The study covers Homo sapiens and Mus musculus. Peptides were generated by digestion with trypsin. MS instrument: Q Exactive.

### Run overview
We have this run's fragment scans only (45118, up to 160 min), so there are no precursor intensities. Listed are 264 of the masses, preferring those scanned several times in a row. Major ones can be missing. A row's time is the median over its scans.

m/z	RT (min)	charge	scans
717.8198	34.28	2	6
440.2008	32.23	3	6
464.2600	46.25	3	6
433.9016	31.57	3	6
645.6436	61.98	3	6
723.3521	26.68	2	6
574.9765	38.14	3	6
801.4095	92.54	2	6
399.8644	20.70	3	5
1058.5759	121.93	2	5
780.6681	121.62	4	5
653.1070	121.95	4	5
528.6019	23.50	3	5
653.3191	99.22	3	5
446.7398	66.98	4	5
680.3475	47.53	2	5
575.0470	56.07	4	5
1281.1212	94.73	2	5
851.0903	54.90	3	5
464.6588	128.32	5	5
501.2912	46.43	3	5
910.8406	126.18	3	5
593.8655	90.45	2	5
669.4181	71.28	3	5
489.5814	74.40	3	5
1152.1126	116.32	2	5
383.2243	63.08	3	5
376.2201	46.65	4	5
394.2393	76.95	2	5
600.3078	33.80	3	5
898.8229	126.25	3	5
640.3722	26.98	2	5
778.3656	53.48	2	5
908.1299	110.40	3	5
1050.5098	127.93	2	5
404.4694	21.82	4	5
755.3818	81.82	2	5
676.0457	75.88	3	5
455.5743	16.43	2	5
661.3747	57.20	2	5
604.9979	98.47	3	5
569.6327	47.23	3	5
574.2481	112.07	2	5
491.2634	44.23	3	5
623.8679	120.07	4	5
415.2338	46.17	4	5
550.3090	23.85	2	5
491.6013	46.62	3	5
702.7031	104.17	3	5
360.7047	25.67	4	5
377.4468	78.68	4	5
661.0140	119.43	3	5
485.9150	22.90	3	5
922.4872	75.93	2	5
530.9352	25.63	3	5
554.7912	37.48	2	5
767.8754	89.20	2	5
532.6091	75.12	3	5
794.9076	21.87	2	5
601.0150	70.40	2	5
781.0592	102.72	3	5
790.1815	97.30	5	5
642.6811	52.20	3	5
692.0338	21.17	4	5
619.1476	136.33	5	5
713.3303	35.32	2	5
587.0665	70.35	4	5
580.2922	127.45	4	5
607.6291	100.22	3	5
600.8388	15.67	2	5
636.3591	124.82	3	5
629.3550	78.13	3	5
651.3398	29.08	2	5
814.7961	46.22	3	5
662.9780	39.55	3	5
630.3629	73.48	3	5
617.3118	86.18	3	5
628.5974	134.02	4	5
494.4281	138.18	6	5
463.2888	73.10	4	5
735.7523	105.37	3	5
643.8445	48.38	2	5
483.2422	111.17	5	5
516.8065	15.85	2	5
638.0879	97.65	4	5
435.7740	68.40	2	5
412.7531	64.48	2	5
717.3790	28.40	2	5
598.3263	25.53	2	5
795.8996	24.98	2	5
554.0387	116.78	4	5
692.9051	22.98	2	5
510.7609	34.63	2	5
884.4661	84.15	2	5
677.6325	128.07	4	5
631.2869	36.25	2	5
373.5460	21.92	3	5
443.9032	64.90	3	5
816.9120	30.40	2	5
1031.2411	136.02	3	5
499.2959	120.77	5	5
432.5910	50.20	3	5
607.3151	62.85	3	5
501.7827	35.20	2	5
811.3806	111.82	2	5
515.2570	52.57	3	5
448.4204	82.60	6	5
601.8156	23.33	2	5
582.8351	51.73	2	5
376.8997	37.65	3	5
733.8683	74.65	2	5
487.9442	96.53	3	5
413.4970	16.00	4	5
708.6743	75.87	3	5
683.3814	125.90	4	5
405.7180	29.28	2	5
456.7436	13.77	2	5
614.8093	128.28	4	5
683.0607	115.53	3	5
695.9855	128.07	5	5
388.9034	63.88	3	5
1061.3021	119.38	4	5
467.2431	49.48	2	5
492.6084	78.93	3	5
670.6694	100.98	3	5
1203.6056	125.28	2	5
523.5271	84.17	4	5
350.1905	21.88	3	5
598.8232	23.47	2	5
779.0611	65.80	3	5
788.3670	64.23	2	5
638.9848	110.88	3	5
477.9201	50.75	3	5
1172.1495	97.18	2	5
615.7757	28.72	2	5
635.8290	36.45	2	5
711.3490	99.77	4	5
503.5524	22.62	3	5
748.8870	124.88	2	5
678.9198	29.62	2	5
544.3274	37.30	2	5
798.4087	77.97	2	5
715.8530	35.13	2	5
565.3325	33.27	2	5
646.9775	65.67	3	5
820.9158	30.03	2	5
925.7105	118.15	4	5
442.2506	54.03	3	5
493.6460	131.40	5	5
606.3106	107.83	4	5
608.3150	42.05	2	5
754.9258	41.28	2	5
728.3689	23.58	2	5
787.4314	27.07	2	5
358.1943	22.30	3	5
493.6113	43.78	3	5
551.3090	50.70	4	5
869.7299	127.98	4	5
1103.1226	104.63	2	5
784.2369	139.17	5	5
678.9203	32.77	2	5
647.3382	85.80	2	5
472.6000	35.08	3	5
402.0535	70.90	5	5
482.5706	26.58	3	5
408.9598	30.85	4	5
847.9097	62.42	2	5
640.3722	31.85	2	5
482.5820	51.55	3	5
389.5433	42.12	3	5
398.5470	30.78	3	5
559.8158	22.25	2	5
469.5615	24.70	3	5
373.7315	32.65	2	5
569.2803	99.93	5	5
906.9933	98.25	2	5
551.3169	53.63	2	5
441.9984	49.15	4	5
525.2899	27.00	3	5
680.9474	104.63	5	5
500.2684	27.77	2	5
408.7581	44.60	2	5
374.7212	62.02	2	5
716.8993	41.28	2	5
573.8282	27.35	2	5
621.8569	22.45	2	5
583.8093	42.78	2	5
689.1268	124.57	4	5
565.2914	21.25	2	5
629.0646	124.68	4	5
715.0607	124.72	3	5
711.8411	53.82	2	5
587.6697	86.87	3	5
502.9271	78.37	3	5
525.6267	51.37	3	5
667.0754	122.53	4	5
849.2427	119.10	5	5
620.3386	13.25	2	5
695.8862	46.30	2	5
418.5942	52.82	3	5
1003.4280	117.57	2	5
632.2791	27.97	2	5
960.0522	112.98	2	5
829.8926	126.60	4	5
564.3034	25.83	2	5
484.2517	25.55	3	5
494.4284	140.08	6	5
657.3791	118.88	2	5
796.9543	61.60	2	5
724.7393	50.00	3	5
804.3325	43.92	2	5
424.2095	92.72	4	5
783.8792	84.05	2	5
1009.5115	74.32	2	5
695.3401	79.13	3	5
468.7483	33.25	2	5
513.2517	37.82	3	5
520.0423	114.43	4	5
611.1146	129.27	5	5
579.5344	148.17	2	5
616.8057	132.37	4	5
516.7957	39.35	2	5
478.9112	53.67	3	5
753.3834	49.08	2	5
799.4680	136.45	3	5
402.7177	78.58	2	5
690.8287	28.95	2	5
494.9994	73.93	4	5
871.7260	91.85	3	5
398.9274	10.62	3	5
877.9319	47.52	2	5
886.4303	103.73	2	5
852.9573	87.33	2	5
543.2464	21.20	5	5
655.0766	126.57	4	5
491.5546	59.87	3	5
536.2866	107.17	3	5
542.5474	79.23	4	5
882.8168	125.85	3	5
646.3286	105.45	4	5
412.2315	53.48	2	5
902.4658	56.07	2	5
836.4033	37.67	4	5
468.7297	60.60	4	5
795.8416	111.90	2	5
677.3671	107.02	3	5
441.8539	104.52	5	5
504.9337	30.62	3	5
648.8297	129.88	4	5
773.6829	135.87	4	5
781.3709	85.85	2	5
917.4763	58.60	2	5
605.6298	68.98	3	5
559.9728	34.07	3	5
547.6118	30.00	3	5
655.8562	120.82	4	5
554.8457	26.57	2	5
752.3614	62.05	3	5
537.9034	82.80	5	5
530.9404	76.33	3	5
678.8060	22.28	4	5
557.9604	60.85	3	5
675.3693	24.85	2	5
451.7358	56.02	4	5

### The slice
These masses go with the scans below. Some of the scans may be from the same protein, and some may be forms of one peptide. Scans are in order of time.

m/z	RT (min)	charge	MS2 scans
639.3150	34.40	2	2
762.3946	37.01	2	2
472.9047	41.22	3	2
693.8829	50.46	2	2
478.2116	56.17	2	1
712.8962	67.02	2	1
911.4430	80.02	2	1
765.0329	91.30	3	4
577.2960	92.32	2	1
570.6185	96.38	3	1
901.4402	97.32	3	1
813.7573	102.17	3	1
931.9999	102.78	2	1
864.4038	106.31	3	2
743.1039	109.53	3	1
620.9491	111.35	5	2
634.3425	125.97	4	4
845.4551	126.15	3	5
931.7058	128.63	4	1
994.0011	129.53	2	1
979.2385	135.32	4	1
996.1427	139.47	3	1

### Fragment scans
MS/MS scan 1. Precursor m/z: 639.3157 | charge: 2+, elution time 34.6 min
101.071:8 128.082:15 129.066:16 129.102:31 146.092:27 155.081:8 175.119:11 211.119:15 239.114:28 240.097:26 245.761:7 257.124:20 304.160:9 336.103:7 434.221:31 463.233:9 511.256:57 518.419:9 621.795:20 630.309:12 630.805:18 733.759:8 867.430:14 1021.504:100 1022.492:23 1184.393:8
Call: QQPGPSEHIER (90%)
Protein: Vasodilator-stimulated phosphoprotein (VASP, P50552)
Fragment matches:
101.071 a1
155.081 PG internal
175.119 y1
239.114 b2-18
240.097 b2-17
257.124 b2
304.160 y2
434.221 y7^2+
511.256 y9^2+
630.309 p-18^2+
630.805 p-17^2+
867.430 y7
1021.504 y9

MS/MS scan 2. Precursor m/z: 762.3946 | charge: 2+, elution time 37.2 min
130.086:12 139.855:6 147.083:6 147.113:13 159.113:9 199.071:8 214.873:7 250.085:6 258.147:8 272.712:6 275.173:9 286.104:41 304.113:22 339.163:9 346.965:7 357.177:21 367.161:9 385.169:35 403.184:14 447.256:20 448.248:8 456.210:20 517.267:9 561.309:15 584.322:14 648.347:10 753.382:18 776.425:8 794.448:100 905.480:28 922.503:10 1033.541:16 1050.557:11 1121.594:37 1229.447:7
Call: ESSVAQQPLHTAQK (99%)
Protein: Glutamyl-tRNA(Gln) amidotransferase subunit B, mitochondrial (GATB, O75879)
Fragment matches:
130.086 y1-17
147.113 y1
199.071 b2-18
258.147 y2-17
275.173 y2
286.104 b3-18
304.113 b3
385.169 b4-18
403.184 b4
447.256 y4
456.210 b5-18
517.267 y9-17^2+
561.309 y10^2+
584.322 y5
648.347 PLHTAQ internal
753.382 p-18^2+
794.448 y7
905.480 y8-17
922.503 y8
1033.541 y9-17
1050.557 y9
1121.594 y10

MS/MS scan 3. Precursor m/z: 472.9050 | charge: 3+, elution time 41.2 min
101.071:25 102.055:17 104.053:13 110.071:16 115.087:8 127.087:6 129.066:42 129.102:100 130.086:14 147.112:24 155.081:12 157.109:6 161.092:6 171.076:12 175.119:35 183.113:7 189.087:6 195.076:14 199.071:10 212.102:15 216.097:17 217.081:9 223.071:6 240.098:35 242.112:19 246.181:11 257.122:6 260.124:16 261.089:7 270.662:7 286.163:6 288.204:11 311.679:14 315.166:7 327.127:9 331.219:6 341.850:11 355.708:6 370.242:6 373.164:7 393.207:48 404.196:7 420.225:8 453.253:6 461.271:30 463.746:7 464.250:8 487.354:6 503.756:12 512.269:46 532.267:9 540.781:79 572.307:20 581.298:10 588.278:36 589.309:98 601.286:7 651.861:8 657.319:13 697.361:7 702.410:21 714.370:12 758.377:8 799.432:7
Call: [Gln->pyro-Glu]-QQPGPSEHIERR (99%)
Protein: Vasodilator-stimulated phosphoprotein (VASP, P50552)
Fragment matches:
101.071 immonium Q
102.055 immonium E
110.071 immonium H
157.109 y1-18
175.119 y1
212.102 a2
223.071 b2-17
240.098 b2
242.112 GPS internal
331.219 y2
355.708 y5^2+
393.207 y10^3+
420.225 y6^2+
463.746 y7^2+
503.756 y8-17^2+
512.269 y8^2+
532.267 y9-17^2+
540.781 y9^2+
589.309 y10^2+

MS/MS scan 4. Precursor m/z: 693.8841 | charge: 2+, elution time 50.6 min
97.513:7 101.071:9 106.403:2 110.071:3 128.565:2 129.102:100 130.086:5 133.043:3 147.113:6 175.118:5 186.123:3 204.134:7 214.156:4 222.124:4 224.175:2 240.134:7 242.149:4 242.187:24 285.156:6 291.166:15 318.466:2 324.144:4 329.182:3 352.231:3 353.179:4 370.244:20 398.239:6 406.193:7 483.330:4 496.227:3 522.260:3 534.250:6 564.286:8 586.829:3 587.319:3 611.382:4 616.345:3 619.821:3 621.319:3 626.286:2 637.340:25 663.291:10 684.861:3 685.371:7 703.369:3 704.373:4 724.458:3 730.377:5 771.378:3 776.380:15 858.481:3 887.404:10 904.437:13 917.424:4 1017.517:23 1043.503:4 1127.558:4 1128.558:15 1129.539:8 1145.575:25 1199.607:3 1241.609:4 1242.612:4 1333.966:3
Call: IKQIQLEQDSGK (99%)
Protein: Glutamyl-tRNA(Gln) amidotransferase subunit B, mitochondrial (GATB, O75879)
Fragment matches:
101.071 immonium Q
129.102 y1-18
130.086 y1-17
147.113 y1
186.123 y2-18
204.134 y2
214.156 QI-28 internal
224.175 b2-18
242.149 QI internal
242.187 b2
291.166 y3
352.231 b3-18
370.244 b3
406.193 y4
483.330 b4
534.250 y5
564.286 y10-18^2+
611.382 b5
637.340 y11^2+
663.291 y6
685.371 p-17^2+
776.380 y7
887.404 y8-17
904.437 y8
1017.517 y9
1127.558 y10-18
1128.558 y10-17
1145.575 y10

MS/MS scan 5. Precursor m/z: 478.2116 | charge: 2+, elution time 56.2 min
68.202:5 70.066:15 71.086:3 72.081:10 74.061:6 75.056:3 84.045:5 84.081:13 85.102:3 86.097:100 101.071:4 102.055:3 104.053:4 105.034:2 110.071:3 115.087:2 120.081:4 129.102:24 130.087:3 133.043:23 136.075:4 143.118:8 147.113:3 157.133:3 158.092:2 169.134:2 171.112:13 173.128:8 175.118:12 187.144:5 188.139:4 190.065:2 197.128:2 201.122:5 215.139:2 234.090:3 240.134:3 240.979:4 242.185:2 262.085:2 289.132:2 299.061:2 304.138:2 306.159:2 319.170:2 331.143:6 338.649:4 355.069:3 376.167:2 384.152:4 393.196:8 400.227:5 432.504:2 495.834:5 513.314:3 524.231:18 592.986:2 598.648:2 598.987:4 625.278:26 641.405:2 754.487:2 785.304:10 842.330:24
Call: LGC[Carbamidomethyl]TMSMR (99%)
Protein: Glutamyl-tRNA(Gln) amidotransferase subunit B, mitochondrial (GATB, O75879)
Fragment matches:
74.061 immonium T
86.097 immonium L/I
104.053 immonium M
133.043 immonium C(cam)
143.118 a2
158.092 y1-17
171.112 b2
175.118 y1
234.090 C[Carbamidomethyl]T-28 internal
262.085 C[Carbamidomethyl]T internal
289.132 y2-17
304.138 y5-18^2+
306.159 y2
331.143 b3
376.167 y3-17
384.152 y6-18^2+
524.231 y4
625.278 y5
785.304 y6
842.330 y7

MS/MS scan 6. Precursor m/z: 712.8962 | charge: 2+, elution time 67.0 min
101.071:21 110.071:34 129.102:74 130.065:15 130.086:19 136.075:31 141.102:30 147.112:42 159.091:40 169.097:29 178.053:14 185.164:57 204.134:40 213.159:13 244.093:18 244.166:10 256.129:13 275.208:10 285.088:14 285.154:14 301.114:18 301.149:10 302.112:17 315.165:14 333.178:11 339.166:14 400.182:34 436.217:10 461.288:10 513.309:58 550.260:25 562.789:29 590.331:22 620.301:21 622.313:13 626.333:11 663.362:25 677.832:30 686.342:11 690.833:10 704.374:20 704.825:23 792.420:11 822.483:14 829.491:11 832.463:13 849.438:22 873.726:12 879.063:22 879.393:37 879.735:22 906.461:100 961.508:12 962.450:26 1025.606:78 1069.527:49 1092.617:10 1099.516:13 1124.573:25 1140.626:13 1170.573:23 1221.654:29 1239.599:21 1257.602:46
Call: VGQDPVLRQVEGK (99%)
Protein: Single-stranded DNA-binding protein, mitochondrial (SSBP1, Q04837)
Fragment matches:
101.071 immonium Q
129.102 a2
130.086 y1-17
147.112 y1
204.134 y2
285.154 b3
301.114 GQD internal
315.165 y3-18
333.178 y3
400.182 b4
513.309 y9^2+
626.333 y11-17^2+
663.362 y12^2+
704.374 p-17^2+
829.491 y7
1025.606 y9
1092.617 b10
1140.626 y10
1221.654 b11
Probable second peptide in the scan: WDYEKNEWKK, charge 2, m/z 713.34; its peaks: y2 275.208, b2 302.112, y3 461.288, y4 590.331, y6 832.463, y7 961.508, y8 1124.573, y9 1239.599

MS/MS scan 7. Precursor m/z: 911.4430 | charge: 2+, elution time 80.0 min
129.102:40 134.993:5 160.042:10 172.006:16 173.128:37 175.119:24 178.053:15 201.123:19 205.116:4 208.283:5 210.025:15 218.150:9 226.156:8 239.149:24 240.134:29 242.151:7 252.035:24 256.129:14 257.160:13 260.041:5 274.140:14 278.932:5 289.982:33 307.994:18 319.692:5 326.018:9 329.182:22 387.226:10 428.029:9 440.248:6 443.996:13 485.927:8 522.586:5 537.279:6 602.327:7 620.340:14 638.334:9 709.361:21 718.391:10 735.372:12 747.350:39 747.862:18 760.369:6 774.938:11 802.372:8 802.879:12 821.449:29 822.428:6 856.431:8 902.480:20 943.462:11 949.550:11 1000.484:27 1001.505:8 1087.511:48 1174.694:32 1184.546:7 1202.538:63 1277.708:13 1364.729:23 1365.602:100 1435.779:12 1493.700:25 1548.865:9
Call: SLQKYDSGSFATQAYR (99%)
Protein: Putative monooxygenase p33MONOX (KIAA1191, Q96A73)
Fragment matches:
173.128 a2
175.119 y1
201.123 b2
242.151 LQ internal
257.160 QK internal
329.182 b3
440.248 b4-17
537.279 y4
602.327 b5-18
620.340 b5
709.361 y6
735.372 b6
747.350 y13^2+
802.372 y14-18^2+
802.879 y14-18^2+ isotope
856.431 y7
943.462 y8
1000.484 y9
1087.511 y10
1184.546 b11
1202.538 y11
1365.602 y12
1493.700 y13

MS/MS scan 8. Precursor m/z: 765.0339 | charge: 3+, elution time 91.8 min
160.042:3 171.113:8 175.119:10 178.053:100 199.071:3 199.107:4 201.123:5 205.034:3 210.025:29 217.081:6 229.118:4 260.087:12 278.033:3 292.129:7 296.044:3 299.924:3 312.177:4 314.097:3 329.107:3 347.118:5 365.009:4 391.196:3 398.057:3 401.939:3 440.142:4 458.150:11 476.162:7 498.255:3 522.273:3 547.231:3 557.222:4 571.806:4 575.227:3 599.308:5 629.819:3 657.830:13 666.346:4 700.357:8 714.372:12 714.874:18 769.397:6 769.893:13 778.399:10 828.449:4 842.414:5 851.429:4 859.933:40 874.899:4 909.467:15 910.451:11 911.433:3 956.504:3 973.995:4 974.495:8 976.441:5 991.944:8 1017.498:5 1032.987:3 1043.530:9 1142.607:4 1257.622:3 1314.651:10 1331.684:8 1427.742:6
Call: SGDSEVYQLGDVSQKTTWHR (99%)
Protein: Single-stranded DNA-binding protein, mitochondrial (SSBP1, Q04837)
Fragment matches:
171.113 LG internal
175.119 y1
199.071 SE-18 internal
201.123 EV-28 internal
217.081 SE internal
229.118 EV internal
260.087 b3
292.129 YQ internal
312.177 y2
329.107 b4-18
347.118 b4
391.196 VYQ internal
458.150 b5-18
476.162 b5
498.255 y3
522.273 y8^2+
547.231 a6
557.222 b6-18
571.806 y9^2+
575.227 b6
599.308 y4
657.830 y11^2+
700.357 y5
714.372 y12^2+
714.874 y12^2+ isotope
769.397 y13-18^2+
769.893 y13-17^2+
778.399 y13^2+
828.449 y6
851.429 y14-17^2+
859.933 y14^2+
909.467 y15^2+
956.504 y7
973.995 y16^2+
974.495 y16^2+ isotope
1017.498 y17^2+
1043.530 y8
1142.607 y9
1257.622 y10
1314.651 y11
1427.742 y12

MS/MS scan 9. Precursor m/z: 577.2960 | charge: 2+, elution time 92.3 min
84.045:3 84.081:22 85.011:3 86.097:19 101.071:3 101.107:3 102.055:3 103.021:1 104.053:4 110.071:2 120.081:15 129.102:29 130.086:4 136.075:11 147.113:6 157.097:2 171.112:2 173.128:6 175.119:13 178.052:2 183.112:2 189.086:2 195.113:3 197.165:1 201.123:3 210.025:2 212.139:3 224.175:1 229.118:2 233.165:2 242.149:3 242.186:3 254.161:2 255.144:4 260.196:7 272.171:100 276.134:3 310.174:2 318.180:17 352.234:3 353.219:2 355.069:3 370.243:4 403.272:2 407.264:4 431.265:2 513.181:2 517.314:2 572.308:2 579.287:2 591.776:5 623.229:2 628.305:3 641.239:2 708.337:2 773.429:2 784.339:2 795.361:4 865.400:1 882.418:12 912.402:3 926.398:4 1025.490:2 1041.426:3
Call: KLQFFCDPR (99%)
Protein: Acylglycerol kinase, mitochondrial (AGK, Q53H12)
Fragment matches:
84.045 immonium Q-17
84.081 immonium K-17
86.097 immonium L/I
101.071 immonium Q
101.107 a1
120.081 immonium F
175.119 y1
224.175 b2-18
242.149 LQ internal
242.186 b2
254.161 y2-18
255.144 y2-17
272.171 y2
276.134 QF internal
352.234 b3-18
353.219 b3-17
370.243 b3
513.181 FFCD internal
517.314 b4
784.339 y6
882.418 b7
912.402 y7
1025.490 y8

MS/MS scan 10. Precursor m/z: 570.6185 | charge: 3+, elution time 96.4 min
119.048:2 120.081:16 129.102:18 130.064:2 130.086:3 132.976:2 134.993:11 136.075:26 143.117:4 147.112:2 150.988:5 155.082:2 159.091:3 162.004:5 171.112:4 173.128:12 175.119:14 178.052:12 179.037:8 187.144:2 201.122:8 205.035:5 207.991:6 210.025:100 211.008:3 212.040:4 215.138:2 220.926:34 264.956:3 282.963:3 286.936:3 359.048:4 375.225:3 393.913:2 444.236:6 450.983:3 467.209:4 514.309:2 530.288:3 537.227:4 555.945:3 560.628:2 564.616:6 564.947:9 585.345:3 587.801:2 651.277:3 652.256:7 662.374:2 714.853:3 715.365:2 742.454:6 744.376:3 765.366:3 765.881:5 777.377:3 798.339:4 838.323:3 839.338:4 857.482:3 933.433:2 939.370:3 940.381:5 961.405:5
Call: YTDRDFYFASIRR (90%)
Protein: Mitochondrial ribosome and complex I assembly factor AltMIEF1 (MIEF1, L0R8F8)
Fragment matches:
120.081 immonium F
136.075 immonium Y
175.119 y1
375.225 y6^2+
444.236 y10^3+
514.309 y4-17
530.288 y8^2+
564.616 p-18^3+
564.947 p-17^3+
585.345 y5-17
587.801 y9^2+
651.277 b5
714.853 y11-17^2+
765.366 y12-17^2+
798.339 b6
961.405 b7

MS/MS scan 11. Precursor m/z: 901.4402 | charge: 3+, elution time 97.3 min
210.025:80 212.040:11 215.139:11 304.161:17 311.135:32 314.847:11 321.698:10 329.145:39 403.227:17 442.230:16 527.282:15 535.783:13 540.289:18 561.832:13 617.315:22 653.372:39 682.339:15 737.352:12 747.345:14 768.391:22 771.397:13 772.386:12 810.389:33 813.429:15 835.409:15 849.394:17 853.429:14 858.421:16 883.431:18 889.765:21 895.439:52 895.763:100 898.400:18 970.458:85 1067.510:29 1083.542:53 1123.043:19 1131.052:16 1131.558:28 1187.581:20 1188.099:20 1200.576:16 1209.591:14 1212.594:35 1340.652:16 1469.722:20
Call: EAQLQSRKEYEQELSDDLHVER (99%)
Protein: Large ribosomal subunit protein mL55 (MRPL55, Q7Z7F7)
Fragment matches:
304.161 y2
311.135 b3-18
329.145 b3
403.227 y3
442.230 b4
535.783 b9^2+
540.289 y4
617.315 b10^2+
653.372 y5
737.352 b12-17^2+
768.391 y6
810.389 b13^2+
813.429 b7
858.421 b14-17^2+
883.431 y7
895.439 p-18^3+
895.763 p-17^3+
970.458 y8
1083.542 y9
1131.052 y18^2+
1131.558 y18^2+ isotope
1187.581 y19^2+
1212.594 y10
1340.652 y11

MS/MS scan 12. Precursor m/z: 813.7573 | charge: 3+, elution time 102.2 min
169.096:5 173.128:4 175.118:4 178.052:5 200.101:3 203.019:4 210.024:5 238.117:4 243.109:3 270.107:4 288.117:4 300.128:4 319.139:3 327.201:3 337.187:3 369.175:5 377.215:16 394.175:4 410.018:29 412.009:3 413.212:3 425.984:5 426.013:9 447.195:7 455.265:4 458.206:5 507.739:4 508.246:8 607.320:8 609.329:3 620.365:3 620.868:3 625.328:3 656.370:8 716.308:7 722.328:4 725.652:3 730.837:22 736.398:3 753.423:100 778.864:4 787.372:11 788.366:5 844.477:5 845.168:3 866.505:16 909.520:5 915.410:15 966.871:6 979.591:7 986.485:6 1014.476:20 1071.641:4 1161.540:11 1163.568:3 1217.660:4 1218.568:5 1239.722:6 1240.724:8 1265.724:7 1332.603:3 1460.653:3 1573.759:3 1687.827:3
Call: RAAC[Carbamidomethyl]QEAQVFGNQLIPPNAQVK (99%)
Protein: Acylglycerol kinase, mitochondrial (AGK, Q53H12)
Fragment matches:
200.101 AQ internal
243.109 NQ internal
300.128 GNQ internal
319.139 FGN internal
377.215 y7^2+
394.175 b7^2+
413.212 GNQL internal
447.195 FGNQ internal
458.206 b8^2+
507.739 b9^2+
508.246 PPNAQ internal
607.320 PPNAQV internal
656.370 y6
716.308 b6
722.328 b13-17^2+
730.837 b13^2+
736.398 y7-17
753.423 y7
778.864 b14-17^2+
787.372 b14^2+
866.505 y8
915.410 b8
979.591 y9
986.485 a9
1014.476 b9
1161.540 b10
1218.568 b11
1332.603 b12
1460.653 b13
1573.759 b14

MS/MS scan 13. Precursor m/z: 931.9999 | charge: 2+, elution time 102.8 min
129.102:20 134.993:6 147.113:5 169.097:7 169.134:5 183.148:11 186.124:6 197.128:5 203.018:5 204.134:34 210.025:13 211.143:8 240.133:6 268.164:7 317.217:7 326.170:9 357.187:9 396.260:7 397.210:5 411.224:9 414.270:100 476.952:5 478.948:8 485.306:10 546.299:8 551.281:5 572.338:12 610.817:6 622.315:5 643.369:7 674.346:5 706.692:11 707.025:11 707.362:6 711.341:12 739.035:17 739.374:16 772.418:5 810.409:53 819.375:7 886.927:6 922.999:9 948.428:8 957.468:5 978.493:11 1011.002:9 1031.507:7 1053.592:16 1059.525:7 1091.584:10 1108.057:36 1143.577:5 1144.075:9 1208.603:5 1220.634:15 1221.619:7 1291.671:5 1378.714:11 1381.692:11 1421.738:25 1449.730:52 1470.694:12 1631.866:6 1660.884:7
Call: [Acetyl]-ASRQPEVPALEASAPLGK (99%)
Protein: Putative monooxygenase p33MONOX (KIAA1191, Q96A73)
Fragment matches:
129.102 y1-18
147.113 y1
169.097 PA internal
169.134 VP-28 internal
183.148 PL-28 internal
186.124 y2-18
197.128 VP internal
204.134 y2
211.143 PL internal
268.164 VPA internal
317.217 y3
326.170 PEV internal
357.187 b3
396.260 y4-18
397.210 EVPA internal
411.224 PALE internal
414.270 y4
485.306 y5
546.299 b10^2+
572.338 y6
610.817 b11^2+
643.369 y7
711.341 b6
772.418 y8
810.409 b7
922.999 p-18^2+
978.493 b9
1053.592 y11
1091.584 b10
1220.634 b11
1291.671 b12
1421.738 a14
1449.730 b14

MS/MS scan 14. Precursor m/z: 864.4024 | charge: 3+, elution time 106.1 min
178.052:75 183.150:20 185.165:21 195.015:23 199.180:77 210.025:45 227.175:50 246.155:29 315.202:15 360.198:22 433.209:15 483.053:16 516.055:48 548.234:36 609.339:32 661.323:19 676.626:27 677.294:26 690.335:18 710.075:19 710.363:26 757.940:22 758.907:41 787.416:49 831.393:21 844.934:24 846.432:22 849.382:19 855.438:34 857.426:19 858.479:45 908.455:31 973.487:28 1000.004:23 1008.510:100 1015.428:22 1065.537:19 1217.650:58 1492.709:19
Call: no peptide assigned

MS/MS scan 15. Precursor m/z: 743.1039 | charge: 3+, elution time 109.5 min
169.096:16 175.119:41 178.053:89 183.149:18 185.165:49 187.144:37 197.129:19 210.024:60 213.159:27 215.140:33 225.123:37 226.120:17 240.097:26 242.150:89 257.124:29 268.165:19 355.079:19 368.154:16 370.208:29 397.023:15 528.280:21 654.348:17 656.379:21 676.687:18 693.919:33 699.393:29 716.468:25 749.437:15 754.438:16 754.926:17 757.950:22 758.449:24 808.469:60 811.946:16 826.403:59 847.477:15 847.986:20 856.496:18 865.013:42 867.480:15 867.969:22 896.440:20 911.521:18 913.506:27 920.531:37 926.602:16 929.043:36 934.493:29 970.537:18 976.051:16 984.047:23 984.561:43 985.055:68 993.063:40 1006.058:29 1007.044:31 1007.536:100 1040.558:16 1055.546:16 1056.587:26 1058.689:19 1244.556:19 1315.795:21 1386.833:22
Call: LQQQLTQAQETLKSLGALKK at M+1 (90%)
Protein: Transducin beta-like protein 2 (TBL2, Q9Y4P3)
Fragment matches:
225.123 b2-17
242.150 b2
370.208 b3
693.919 y13^2+
716.468 y7
749.437 y14-17^2+
757.950 y14^2+
758.449 y14^2+ isotope
808.469 y15^2+
856.496 y16-17^2+
865.013 y16^2+
920.531 y17-17^2+
929.043 y17^2+
984.561 y18-17^2+
985.055 y18-17^2+ isotope
993.063 y18^2+
1058.689 y10
1315.795 y12
1386.833 y13

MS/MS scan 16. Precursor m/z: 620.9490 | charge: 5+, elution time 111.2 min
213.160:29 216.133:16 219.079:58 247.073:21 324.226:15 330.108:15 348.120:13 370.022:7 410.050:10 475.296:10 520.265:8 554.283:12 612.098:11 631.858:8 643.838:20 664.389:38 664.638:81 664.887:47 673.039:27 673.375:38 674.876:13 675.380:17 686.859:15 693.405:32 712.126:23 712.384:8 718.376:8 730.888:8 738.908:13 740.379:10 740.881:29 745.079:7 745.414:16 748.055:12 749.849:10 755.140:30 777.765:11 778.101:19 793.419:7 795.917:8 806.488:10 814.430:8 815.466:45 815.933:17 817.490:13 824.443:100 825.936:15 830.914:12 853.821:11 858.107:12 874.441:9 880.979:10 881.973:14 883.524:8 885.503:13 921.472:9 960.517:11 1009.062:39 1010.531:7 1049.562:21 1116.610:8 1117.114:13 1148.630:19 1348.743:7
Call: DMTVPILVSKPPVFTGKDKTEPIKGFQK (90%)
Protein: Lipoamide acyltransferase component of branched-chain alpha-keto acid dehydrogenase complex, mitochondrial (DBT, P11182)
Fragment matches:
219.079 a2
247.073 b2
324.226 PIL internal
330.108 b3-18
348.120 b3
673.039 y18^3+
673.375 y18^3+ isotope
777.765 y21^3+
778.101 y21^3+ isotope
815.466 y22^3+
817.490 y7
885.503 y24^3+
960.517 y17^2+
1009.062 y18^2+
1116.610 y20^2+
1117.114 y20^2+ isotope
Probable second peptide in the scan: VIGNQSLVNELAFTARK, charge 3, m/z 620.68; its peaks: b2 213.160, y4 475.296, y7 806.488, y9 1049.562, y10 1148.630, y12 1348.743

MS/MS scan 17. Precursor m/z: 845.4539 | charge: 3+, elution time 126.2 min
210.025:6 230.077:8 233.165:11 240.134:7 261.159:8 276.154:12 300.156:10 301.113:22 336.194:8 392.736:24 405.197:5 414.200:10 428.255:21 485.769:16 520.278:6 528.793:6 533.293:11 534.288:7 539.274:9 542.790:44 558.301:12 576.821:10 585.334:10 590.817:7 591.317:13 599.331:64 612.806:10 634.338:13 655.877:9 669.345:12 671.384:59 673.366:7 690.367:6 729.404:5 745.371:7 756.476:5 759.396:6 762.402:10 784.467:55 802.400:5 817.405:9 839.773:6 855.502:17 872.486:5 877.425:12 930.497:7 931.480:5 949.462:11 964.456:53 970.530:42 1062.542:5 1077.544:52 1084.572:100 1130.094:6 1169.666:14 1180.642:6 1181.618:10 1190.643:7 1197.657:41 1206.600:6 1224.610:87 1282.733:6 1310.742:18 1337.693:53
Call: RQATTIIADNIIFLSDQTKEKE (99%)
Protein: Single-stranded DNA-binding protein, mitochondrial (SSBP1, Q04837)
Fragment matches:
230.077 DN internal
233.165 IF-28 internal
261.159 IF internal
276.154 y2
300.156 IAD internal
301.113 ADN internal
336.194 b6^2+
392.736 b7^2+
405.197 y3
414.200 IADN internal
428.255 b8^2+
485.769 b9^2+
533.293 y4
539.274 y9^2+
542.790 b10^2+
558.301 b5
590.817 b11-17^2+
599.331 b11^2+
612.806 y10^2+
634.338 y5
655.877 b12^2+
669.345 y11^2+
671.384 b6
729.404 b13^2+
745.371 y6-17
756.476 a7
762.402 y6
784.467 b7
839.773 p-17^3+
855.502 b8
877.425 y7
964.456 y8
970.530 b9
1077.544 y9
1084.572 b10
1130.094 b20^2+
1169.666 a11
1197.657 b11
1206.600 y10-18
1224.610 y10
1310.742 b12
1337.693 y11

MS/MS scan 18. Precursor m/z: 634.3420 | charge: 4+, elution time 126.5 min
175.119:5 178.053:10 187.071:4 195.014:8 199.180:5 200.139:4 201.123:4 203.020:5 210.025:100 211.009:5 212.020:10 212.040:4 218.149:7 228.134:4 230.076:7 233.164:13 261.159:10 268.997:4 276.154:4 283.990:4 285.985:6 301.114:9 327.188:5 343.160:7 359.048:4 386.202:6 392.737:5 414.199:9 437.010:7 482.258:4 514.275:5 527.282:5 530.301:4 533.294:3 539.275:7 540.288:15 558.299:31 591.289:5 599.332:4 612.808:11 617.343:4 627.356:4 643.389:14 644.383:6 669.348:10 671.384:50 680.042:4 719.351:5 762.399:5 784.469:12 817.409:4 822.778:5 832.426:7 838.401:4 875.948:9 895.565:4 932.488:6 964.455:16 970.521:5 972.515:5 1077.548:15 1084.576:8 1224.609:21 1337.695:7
Same neutral mass as scan 17, in a different charge state and at about the same time. Recurring here: that scan's y6, y8, y9, y9^2+, y10, y10^2+, y11 and y11^2+.
Call: RQATTIIADNIIFLSDQTKEKE (99%)
Protein: Single-stranded DNA-binding protein, mitochondrial (SSBP1, Q04837)
Fragment matches:
187.071 AD internal
200.139 NI-28 internal
201.123 LS internal
228.134 NI internal
230.076 DN internal
233.164 IF-28 internal
261.159 IF internal
276.154 y2
301.114 ADN internal
327.188 b6-18^2+
343.160 DNI internal
392.737 b7^2+
414.199 IADN internal
530.301 a5
533.294 y4
539.275 y9^2+
540.288 b5-18
558.299 b5
599.332 b11^2+
612.808 y10^2+
643.389 a6
669.348 y11^2+
671.384 b6
762.399 y6
784.469 b7
875.948 y15^2+
932.488 y16^2+
964.455 y8
970.521 b9
1077.548 y9
1084.576 b10
1224.609 y10
1337.695 y11

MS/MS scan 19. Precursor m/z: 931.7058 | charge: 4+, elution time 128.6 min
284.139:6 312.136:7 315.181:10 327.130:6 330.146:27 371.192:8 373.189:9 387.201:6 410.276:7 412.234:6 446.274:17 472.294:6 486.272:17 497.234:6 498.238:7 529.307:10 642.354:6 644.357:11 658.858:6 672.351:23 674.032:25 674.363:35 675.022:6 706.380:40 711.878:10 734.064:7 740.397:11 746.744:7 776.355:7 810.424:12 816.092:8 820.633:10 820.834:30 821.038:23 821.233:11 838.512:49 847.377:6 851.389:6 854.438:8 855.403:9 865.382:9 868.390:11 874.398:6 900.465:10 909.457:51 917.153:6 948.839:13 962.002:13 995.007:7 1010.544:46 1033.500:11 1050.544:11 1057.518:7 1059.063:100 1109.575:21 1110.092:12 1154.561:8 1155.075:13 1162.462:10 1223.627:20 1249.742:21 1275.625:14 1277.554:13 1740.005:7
Call: AVSYDDTLEDPAPMTPPPSDMGSVPWKPVIPERK at M+1 (90%)
Protein: Putative monooxygenase p33MONOX (KIAA1191, Q96A73)
Fragment matches:
284.139 PW internal
312.136 PMT-18 internal
315.181 WK internal
330.146 PMT internal
412.234 PWK internal
498.238 PAPMT internal
529.307 y4
674.032 y18^3+
674.363 y18^3+ isotope
706.380 y19^3+
816.092 y22^3+
838.512 y7
847.377 b8-18
865.382 b8
962.002 y17^2+
1010.544 y18^2+
1050.544 y19-17^2+
1059.063 y19^2+
1109.575 y20^2+
1223.627 y22^2+
1249.742 y10
1277.554 b12

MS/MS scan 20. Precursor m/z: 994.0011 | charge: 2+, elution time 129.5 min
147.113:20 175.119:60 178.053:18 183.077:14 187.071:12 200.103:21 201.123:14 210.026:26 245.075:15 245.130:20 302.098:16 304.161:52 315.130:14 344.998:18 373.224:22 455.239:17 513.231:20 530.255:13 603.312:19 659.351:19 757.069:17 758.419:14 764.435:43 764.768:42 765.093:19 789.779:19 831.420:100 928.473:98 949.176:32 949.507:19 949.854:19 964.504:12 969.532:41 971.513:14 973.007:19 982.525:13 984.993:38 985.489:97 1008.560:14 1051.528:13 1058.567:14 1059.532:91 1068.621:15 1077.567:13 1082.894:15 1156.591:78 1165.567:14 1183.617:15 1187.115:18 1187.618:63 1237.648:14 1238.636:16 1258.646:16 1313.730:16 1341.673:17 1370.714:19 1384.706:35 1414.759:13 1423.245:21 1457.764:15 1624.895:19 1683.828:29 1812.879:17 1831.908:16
Call: RMLAMPIDLDTLSPEER (90%)
Protein: Large ribosomal subunit protein mL55 (MRPL55, Q7Z7F7)
Fragment matches:
175.119 y1
201.123 LS internal
245.130 ML internal
304.161 y2
455.239 b4-17
513.231 y4-17
530.255 y4
603.312 b5
831.420 y7
928.473 b8
984.993 p-18^2+
985.489 p-17^2+
1059.532 y9
1156.591 b10
1370.714 b12
1384.706 y12
1457.764 b13
1683.828 b15
1812.879 b16

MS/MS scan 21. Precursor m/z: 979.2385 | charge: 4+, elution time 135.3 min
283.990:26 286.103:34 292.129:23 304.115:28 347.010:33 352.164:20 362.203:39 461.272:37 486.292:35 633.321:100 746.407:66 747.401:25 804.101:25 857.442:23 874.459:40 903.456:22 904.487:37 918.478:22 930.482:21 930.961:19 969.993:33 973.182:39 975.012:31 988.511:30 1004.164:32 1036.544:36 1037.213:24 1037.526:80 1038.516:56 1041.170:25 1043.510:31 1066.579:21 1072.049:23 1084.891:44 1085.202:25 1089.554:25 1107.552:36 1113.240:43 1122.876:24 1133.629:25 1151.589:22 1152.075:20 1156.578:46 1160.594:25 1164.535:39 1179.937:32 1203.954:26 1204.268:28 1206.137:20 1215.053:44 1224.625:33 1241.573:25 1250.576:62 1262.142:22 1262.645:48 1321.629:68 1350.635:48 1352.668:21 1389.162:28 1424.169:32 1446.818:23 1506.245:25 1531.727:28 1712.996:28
Call: QVEGKNPVTIFSLATNEMWRSGDSEVYQLGDVSQK at M+1 (90%)
Protein: Single-stranded DNA-binding protein, mitochondrial (SSBP1, Q04837)
Fragment matches:
362.203 y3
461.272 y4
633.321 y6
746.407 y7
857.442 y8-17
874.459 y8
1037.526 y9
1066.579 b10
1151.589 b20^2+
1164.535 y20^2+
1215.053 y21^2+
1241.573 y22-18^2+
1250.576 y22^2+
1350.635 y24^2+
1352.668 y12
1389.162 b25^2+
1424.169 y25^2+

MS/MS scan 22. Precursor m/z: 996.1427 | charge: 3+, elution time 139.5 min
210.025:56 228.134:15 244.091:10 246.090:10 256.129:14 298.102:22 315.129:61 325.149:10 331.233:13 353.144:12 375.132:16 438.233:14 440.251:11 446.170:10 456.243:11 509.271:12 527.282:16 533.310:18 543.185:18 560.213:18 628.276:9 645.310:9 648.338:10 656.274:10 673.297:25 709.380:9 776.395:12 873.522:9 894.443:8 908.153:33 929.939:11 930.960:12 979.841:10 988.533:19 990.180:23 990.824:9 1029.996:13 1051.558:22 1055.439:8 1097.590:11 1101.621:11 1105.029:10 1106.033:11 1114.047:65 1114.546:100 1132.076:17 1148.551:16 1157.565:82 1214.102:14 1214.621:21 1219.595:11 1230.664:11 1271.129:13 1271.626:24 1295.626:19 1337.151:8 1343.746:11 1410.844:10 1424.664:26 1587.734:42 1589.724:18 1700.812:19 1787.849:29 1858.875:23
Call: ANEMNISPASLASLYEEDFKQDMAALK (99%)
Protein: Probable cysteine--tRNA ligase, mitochondrial (CARS2, Q9HA77)
Fragment matches:
228.134 NI internal
244.091 NE internal
246.090 MN internal
256.129 SPA internal
298.102 b3-17
315.129 b3
331.233 y3
375.132 NEM internal
440.251 PASLA internal
446.170 b4
527.282 PASLAS internal
533.310 y5
543.185 b5-17
560.213 b5
648.338 y6
656.274 b6-17
673.297 b6
776.395 y7
929.939 y16^2+
1029.996 y18^2+
1051.558 y9
1114.047 y20^2+
1114.546 y20^2+ isotope
1148.551 y21-18^2+
1157.565 y21^2+
1214.102 y22^2+
1271.129 y23^2+
1271.626 y23^2+ isotope
1295.626 y11
1424.664 y12
1587.734 y13
1700.812 y14
1787.849 y15
1858.875 y16

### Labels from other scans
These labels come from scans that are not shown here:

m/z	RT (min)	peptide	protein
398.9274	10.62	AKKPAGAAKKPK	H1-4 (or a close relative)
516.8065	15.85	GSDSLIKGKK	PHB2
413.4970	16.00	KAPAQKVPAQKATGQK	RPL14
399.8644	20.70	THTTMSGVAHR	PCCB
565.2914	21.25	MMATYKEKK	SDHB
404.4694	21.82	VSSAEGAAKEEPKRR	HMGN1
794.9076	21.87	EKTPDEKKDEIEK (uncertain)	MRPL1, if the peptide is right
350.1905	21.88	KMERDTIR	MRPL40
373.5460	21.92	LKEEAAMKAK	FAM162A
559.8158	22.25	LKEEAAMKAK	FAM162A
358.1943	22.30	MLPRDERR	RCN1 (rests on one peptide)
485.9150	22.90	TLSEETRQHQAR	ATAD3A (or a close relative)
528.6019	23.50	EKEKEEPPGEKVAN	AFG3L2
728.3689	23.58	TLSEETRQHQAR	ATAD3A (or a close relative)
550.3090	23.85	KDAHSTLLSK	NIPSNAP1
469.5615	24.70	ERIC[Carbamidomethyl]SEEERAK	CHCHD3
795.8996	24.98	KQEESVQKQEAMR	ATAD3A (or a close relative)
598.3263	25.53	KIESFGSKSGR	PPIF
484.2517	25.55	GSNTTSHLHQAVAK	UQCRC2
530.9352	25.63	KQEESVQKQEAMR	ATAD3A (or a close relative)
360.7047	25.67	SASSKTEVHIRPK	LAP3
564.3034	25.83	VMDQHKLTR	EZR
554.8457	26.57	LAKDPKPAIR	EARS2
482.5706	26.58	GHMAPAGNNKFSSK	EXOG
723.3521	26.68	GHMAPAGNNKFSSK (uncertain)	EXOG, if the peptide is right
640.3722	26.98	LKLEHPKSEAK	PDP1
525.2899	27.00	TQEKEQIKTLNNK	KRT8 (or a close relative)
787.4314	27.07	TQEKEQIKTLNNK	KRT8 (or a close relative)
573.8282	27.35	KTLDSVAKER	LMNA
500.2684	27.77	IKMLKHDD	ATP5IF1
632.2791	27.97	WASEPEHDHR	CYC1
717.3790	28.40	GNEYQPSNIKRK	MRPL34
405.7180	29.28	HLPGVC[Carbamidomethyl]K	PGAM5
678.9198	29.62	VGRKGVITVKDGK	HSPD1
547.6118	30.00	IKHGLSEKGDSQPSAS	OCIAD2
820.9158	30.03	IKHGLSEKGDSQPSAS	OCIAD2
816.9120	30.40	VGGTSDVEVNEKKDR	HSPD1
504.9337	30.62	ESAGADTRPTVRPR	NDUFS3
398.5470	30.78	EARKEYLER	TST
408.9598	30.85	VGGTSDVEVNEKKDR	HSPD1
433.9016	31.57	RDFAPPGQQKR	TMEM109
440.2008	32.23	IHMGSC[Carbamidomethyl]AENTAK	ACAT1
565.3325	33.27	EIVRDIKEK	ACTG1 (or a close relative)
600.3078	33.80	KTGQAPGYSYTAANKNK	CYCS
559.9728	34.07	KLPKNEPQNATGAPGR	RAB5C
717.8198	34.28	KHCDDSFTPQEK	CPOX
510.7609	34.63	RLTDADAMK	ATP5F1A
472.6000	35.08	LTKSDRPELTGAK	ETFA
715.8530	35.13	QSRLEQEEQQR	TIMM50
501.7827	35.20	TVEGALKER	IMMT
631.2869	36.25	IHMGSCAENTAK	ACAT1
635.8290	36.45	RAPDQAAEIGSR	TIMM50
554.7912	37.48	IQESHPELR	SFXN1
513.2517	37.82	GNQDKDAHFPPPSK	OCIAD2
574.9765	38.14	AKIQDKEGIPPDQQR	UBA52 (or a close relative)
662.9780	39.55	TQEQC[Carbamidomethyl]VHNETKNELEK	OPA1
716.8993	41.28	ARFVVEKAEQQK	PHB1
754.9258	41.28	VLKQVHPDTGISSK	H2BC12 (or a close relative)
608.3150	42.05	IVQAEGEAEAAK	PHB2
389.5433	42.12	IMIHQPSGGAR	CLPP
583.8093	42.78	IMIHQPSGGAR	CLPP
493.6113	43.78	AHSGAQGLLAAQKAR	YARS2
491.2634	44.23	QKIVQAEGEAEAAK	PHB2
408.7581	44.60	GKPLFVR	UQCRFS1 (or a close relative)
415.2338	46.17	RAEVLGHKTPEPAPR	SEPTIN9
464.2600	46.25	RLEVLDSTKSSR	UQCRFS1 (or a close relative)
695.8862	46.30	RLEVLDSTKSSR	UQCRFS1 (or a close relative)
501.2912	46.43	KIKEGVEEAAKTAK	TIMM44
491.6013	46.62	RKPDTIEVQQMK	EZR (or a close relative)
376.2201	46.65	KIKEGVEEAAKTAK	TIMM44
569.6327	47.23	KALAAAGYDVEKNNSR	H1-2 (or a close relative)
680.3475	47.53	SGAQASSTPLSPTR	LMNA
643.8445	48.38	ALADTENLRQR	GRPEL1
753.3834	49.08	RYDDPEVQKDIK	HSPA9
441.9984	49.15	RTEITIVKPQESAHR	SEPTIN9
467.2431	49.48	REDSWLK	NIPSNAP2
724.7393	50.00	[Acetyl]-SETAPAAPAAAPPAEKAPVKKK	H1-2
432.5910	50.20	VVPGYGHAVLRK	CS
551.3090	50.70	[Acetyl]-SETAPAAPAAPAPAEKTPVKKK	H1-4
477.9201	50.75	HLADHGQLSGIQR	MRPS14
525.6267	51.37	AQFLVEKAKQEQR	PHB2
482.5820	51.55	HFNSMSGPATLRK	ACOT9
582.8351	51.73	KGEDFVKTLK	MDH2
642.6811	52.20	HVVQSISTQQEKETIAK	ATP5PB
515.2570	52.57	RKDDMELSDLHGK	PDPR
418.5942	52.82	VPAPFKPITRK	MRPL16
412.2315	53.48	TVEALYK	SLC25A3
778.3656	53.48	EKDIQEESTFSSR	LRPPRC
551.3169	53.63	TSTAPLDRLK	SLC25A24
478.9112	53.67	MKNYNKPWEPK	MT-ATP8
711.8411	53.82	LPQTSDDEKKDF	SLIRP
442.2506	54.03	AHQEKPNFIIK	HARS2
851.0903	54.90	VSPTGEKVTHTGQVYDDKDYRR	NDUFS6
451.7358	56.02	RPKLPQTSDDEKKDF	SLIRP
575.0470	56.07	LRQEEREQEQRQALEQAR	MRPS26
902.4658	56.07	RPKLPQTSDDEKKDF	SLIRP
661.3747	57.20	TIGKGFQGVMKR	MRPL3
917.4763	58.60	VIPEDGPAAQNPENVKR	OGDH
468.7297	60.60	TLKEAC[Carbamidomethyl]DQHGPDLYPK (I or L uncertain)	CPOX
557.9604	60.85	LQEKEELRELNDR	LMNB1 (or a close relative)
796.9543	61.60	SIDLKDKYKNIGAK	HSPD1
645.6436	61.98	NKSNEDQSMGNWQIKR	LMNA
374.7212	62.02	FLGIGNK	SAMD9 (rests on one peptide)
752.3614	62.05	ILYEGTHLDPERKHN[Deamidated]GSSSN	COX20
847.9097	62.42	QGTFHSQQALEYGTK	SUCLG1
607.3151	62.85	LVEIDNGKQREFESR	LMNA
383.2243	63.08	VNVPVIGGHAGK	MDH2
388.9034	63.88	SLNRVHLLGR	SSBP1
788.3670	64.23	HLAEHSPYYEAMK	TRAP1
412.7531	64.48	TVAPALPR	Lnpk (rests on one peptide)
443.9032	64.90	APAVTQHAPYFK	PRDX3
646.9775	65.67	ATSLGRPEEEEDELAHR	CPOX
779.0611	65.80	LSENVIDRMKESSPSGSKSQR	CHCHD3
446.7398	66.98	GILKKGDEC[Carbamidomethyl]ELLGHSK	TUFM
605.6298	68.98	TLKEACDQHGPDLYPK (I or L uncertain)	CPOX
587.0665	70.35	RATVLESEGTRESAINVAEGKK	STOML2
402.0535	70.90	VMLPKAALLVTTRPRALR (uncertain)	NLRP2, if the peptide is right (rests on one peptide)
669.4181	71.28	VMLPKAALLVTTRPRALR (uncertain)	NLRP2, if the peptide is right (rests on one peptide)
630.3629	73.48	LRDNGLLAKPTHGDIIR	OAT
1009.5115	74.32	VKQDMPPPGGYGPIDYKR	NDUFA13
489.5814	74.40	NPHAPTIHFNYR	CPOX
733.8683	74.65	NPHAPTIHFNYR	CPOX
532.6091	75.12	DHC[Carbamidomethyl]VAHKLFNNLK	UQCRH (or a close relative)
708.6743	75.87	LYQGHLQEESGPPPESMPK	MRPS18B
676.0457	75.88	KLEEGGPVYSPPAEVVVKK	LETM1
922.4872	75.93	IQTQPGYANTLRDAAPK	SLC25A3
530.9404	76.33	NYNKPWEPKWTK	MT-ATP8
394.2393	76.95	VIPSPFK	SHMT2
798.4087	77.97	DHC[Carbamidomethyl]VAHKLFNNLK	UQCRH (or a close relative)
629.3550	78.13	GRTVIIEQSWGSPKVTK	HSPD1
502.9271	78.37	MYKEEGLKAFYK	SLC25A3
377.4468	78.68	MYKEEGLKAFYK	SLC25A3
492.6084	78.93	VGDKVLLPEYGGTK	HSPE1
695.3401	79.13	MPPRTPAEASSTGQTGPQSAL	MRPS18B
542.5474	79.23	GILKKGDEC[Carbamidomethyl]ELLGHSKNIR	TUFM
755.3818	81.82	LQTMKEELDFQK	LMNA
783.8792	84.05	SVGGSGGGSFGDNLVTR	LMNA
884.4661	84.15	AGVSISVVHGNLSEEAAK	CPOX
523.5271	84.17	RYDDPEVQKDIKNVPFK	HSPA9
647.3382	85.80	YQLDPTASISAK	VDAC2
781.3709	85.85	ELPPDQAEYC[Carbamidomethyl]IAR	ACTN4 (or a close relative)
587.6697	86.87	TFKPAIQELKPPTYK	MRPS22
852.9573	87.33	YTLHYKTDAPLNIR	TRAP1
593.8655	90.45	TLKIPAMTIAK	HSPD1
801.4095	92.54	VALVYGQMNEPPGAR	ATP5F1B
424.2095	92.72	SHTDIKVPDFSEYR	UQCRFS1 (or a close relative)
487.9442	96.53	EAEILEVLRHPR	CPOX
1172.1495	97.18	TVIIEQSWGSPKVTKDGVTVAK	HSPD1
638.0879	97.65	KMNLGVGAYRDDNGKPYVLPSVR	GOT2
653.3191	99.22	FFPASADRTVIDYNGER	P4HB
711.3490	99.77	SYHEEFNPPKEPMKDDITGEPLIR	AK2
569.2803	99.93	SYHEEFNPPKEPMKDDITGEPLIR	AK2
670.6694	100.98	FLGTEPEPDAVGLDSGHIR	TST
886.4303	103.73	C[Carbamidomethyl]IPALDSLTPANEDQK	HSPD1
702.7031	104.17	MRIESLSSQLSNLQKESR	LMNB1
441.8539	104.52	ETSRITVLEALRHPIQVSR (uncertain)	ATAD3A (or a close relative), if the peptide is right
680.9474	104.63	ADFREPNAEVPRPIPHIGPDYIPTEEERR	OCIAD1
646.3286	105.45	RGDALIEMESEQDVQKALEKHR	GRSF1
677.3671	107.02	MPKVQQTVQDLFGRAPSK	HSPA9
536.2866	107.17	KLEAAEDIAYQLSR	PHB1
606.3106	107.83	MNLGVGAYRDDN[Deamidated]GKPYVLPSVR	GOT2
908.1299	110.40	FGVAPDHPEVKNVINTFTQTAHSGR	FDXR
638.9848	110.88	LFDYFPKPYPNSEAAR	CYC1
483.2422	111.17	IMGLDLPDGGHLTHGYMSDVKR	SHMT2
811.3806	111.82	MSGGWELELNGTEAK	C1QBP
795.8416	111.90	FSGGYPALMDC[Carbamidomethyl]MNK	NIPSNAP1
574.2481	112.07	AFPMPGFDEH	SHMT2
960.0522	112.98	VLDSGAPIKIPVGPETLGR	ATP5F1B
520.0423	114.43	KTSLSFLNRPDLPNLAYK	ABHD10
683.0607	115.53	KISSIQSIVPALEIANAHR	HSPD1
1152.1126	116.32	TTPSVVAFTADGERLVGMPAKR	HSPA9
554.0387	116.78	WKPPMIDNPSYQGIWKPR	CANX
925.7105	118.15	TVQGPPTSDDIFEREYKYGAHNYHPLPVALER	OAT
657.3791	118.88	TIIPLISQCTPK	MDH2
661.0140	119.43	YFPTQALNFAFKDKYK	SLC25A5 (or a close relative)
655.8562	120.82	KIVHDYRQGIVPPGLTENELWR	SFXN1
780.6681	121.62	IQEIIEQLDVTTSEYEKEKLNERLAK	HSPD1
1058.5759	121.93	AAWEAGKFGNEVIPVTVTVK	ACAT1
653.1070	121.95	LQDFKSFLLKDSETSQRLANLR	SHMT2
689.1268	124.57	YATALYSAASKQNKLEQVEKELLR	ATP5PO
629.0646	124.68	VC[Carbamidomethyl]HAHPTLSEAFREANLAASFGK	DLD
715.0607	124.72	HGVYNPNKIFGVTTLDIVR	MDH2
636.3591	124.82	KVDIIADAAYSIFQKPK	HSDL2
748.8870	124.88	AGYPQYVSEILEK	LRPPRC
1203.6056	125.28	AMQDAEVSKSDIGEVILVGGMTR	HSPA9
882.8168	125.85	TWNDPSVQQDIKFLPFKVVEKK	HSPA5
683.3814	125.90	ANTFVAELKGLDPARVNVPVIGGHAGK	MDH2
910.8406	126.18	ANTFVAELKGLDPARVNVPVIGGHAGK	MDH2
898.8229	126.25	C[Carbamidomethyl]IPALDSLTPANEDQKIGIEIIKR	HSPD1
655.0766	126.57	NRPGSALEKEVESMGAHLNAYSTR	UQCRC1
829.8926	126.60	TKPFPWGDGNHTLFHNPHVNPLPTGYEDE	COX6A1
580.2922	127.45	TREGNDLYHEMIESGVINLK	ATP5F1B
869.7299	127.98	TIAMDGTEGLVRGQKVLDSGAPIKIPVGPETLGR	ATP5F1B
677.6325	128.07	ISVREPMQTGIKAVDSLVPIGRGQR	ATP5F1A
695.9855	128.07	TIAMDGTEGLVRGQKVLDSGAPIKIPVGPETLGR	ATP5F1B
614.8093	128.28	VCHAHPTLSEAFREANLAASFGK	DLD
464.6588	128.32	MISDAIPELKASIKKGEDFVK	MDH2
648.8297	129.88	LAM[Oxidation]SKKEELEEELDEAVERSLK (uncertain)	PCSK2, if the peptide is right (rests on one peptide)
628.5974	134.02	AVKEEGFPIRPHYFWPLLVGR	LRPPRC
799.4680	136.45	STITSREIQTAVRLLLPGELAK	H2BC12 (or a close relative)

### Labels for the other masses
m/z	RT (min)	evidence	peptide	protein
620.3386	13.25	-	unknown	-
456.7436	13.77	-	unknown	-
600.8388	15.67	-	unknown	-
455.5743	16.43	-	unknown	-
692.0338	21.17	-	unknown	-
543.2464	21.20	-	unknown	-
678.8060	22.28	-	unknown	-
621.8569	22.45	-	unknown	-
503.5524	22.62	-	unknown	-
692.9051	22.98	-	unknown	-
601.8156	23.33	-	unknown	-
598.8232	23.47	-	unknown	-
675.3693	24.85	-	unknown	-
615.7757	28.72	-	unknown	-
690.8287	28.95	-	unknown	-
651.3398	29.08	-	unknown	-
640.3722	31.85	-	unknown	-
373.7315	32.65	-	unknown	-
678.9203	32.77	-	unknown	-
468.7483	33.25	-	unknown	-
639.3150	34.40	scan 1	QQPGPSEHIER	VASP
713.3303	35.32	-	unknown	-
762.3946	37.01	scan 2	ESSVAQQPLHTAQK	GATB
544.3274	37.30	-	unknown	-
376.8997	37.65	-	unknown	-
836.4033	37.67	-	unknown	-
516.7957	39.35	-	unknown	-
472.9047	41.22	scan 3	[Gln->pyro-Glu]-QQPGPSEHIERR	VASP
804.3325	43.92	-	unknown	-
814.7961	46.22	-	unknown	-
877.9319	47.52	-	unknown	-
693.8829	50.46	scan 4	IKQIQLEQDSGK	GATB
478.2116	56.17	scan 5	LGC[Carbamidomethyl]TMSMR	GATB
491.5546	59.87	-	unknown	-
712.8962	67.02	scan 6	VGQDPVLRQVEGK	SSBP1
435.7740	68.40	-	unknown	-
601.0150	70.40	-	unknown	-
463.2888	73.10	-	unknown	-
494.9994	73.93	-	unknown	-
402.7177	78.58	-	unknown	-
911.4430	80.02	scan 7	SLQKYDSGSFATQAYR	KIAA1191
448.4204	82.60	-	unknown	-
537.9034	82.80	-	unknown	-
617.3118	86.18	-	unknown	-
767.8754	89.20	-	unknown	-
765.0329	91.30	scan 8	SGDSEVYQLGDVSQKTTWHR	SSBP1
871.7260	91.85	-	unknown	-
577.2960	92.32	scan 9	KLQFFCDPR	AGK
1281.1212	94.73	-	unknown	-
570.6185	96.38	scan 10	YTDRDFYFASIRR	MIEF1
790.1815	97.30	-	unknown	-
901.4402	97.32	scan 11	EAQLQSRKEYEQELSDDLHVER	MRPL55
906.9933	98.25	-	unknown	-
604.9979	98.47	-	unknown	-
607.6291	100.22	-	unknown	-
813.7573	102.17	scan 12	RAAC[Carbamidomethyl]QEAQVFGNQLIPPNAQVK	AGK
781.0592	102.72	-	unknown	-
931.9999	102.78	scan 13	[Acetyl]-ASRQPEVPALEASAPLGK	KIAA1191
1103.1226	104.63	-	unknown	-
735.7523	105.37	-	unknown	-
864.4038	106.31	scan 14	unknown	-
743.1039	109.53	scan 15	LQQQLTQAQETLKSLGALKK at M+1	TBL2
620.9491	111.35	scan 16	DMTVPILVSKPPVFTGKDKTEPIKGFQK	DBT
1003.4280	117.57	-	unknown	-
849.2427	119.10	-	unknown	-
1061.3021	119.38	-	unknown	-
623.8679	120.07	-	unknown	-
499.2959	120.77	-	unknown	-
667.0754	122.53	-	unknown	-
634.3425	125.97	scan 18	RQATTIIADNIIFLSDQTKEKE	SSBP1
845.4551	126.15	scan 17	RQATTIIADNIIFLSDQTKEKE	SSBP1
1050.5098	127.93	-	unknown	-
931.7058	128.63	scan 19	AVSYDDTLEDPAPMTPPPSDMGSVPWKPVIPERK at M+1	KIAA1191
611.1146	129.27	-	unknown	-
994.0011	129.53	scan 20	RMLAMPIDLDTLSPEER	MRPL55
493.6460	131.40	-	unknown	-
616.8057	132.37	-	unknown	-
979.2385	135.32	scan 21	QVEGKNPVTIFSLATNEMWRSGDSEVYQLGDVSQK at M+1	SSBP1
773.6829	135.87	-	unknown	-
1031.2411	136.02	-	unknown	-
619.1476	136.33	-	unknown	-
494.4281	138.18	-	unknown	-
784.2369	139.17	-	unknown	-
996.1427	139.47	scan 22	ANEMNISPASLASLYEEDFKQDMAALK	CARS2
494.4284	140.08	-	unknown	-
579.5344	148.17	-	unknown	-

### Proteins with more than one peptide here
- Scans 1 and 3: 2 peptides of Vasodilator-stimulated phosphoprotein (VASP, P50552). These scans cover residues 144-155 of its 380 residues.
- Scans 2, 4 and 5: 3 peptides of Glutamyl-tRNA(Gln) amidotransferase subunit B, mitochondrial (GATB, O75879). These scans cover residues 42-55, 185-196 and 320-327 of its 557 residues.
- Scans 6, 8, 17, 18 and 21: 4 peptides of Single-stranded DNA-binding protein, mitochondrial (SSBP1, Q04837). These scans cover residues 39-86 and 127-148 of its 148 residues.
- Scans 7, 13 and 19: 3 peptides of Putative monooxygenase p33MONOX (KIAA1191, Q96A73). These scans cover residues 2-19, 30-63 and 230-245 of its 305 residues.
- Scans 9 and 12: 2 peptides of Acylglycerol kinase, mitochondrial (AGK, Q53H12). These scans cover residues 40-61 and 403-411 of its 422 residues.
- Scans 11 and 20: 2 peptides of Large ribosomal subunit protein mL55 (MRPL55, Q7Z7F7). These scans cover residues 73-89 and 97-118 of its 128 residues.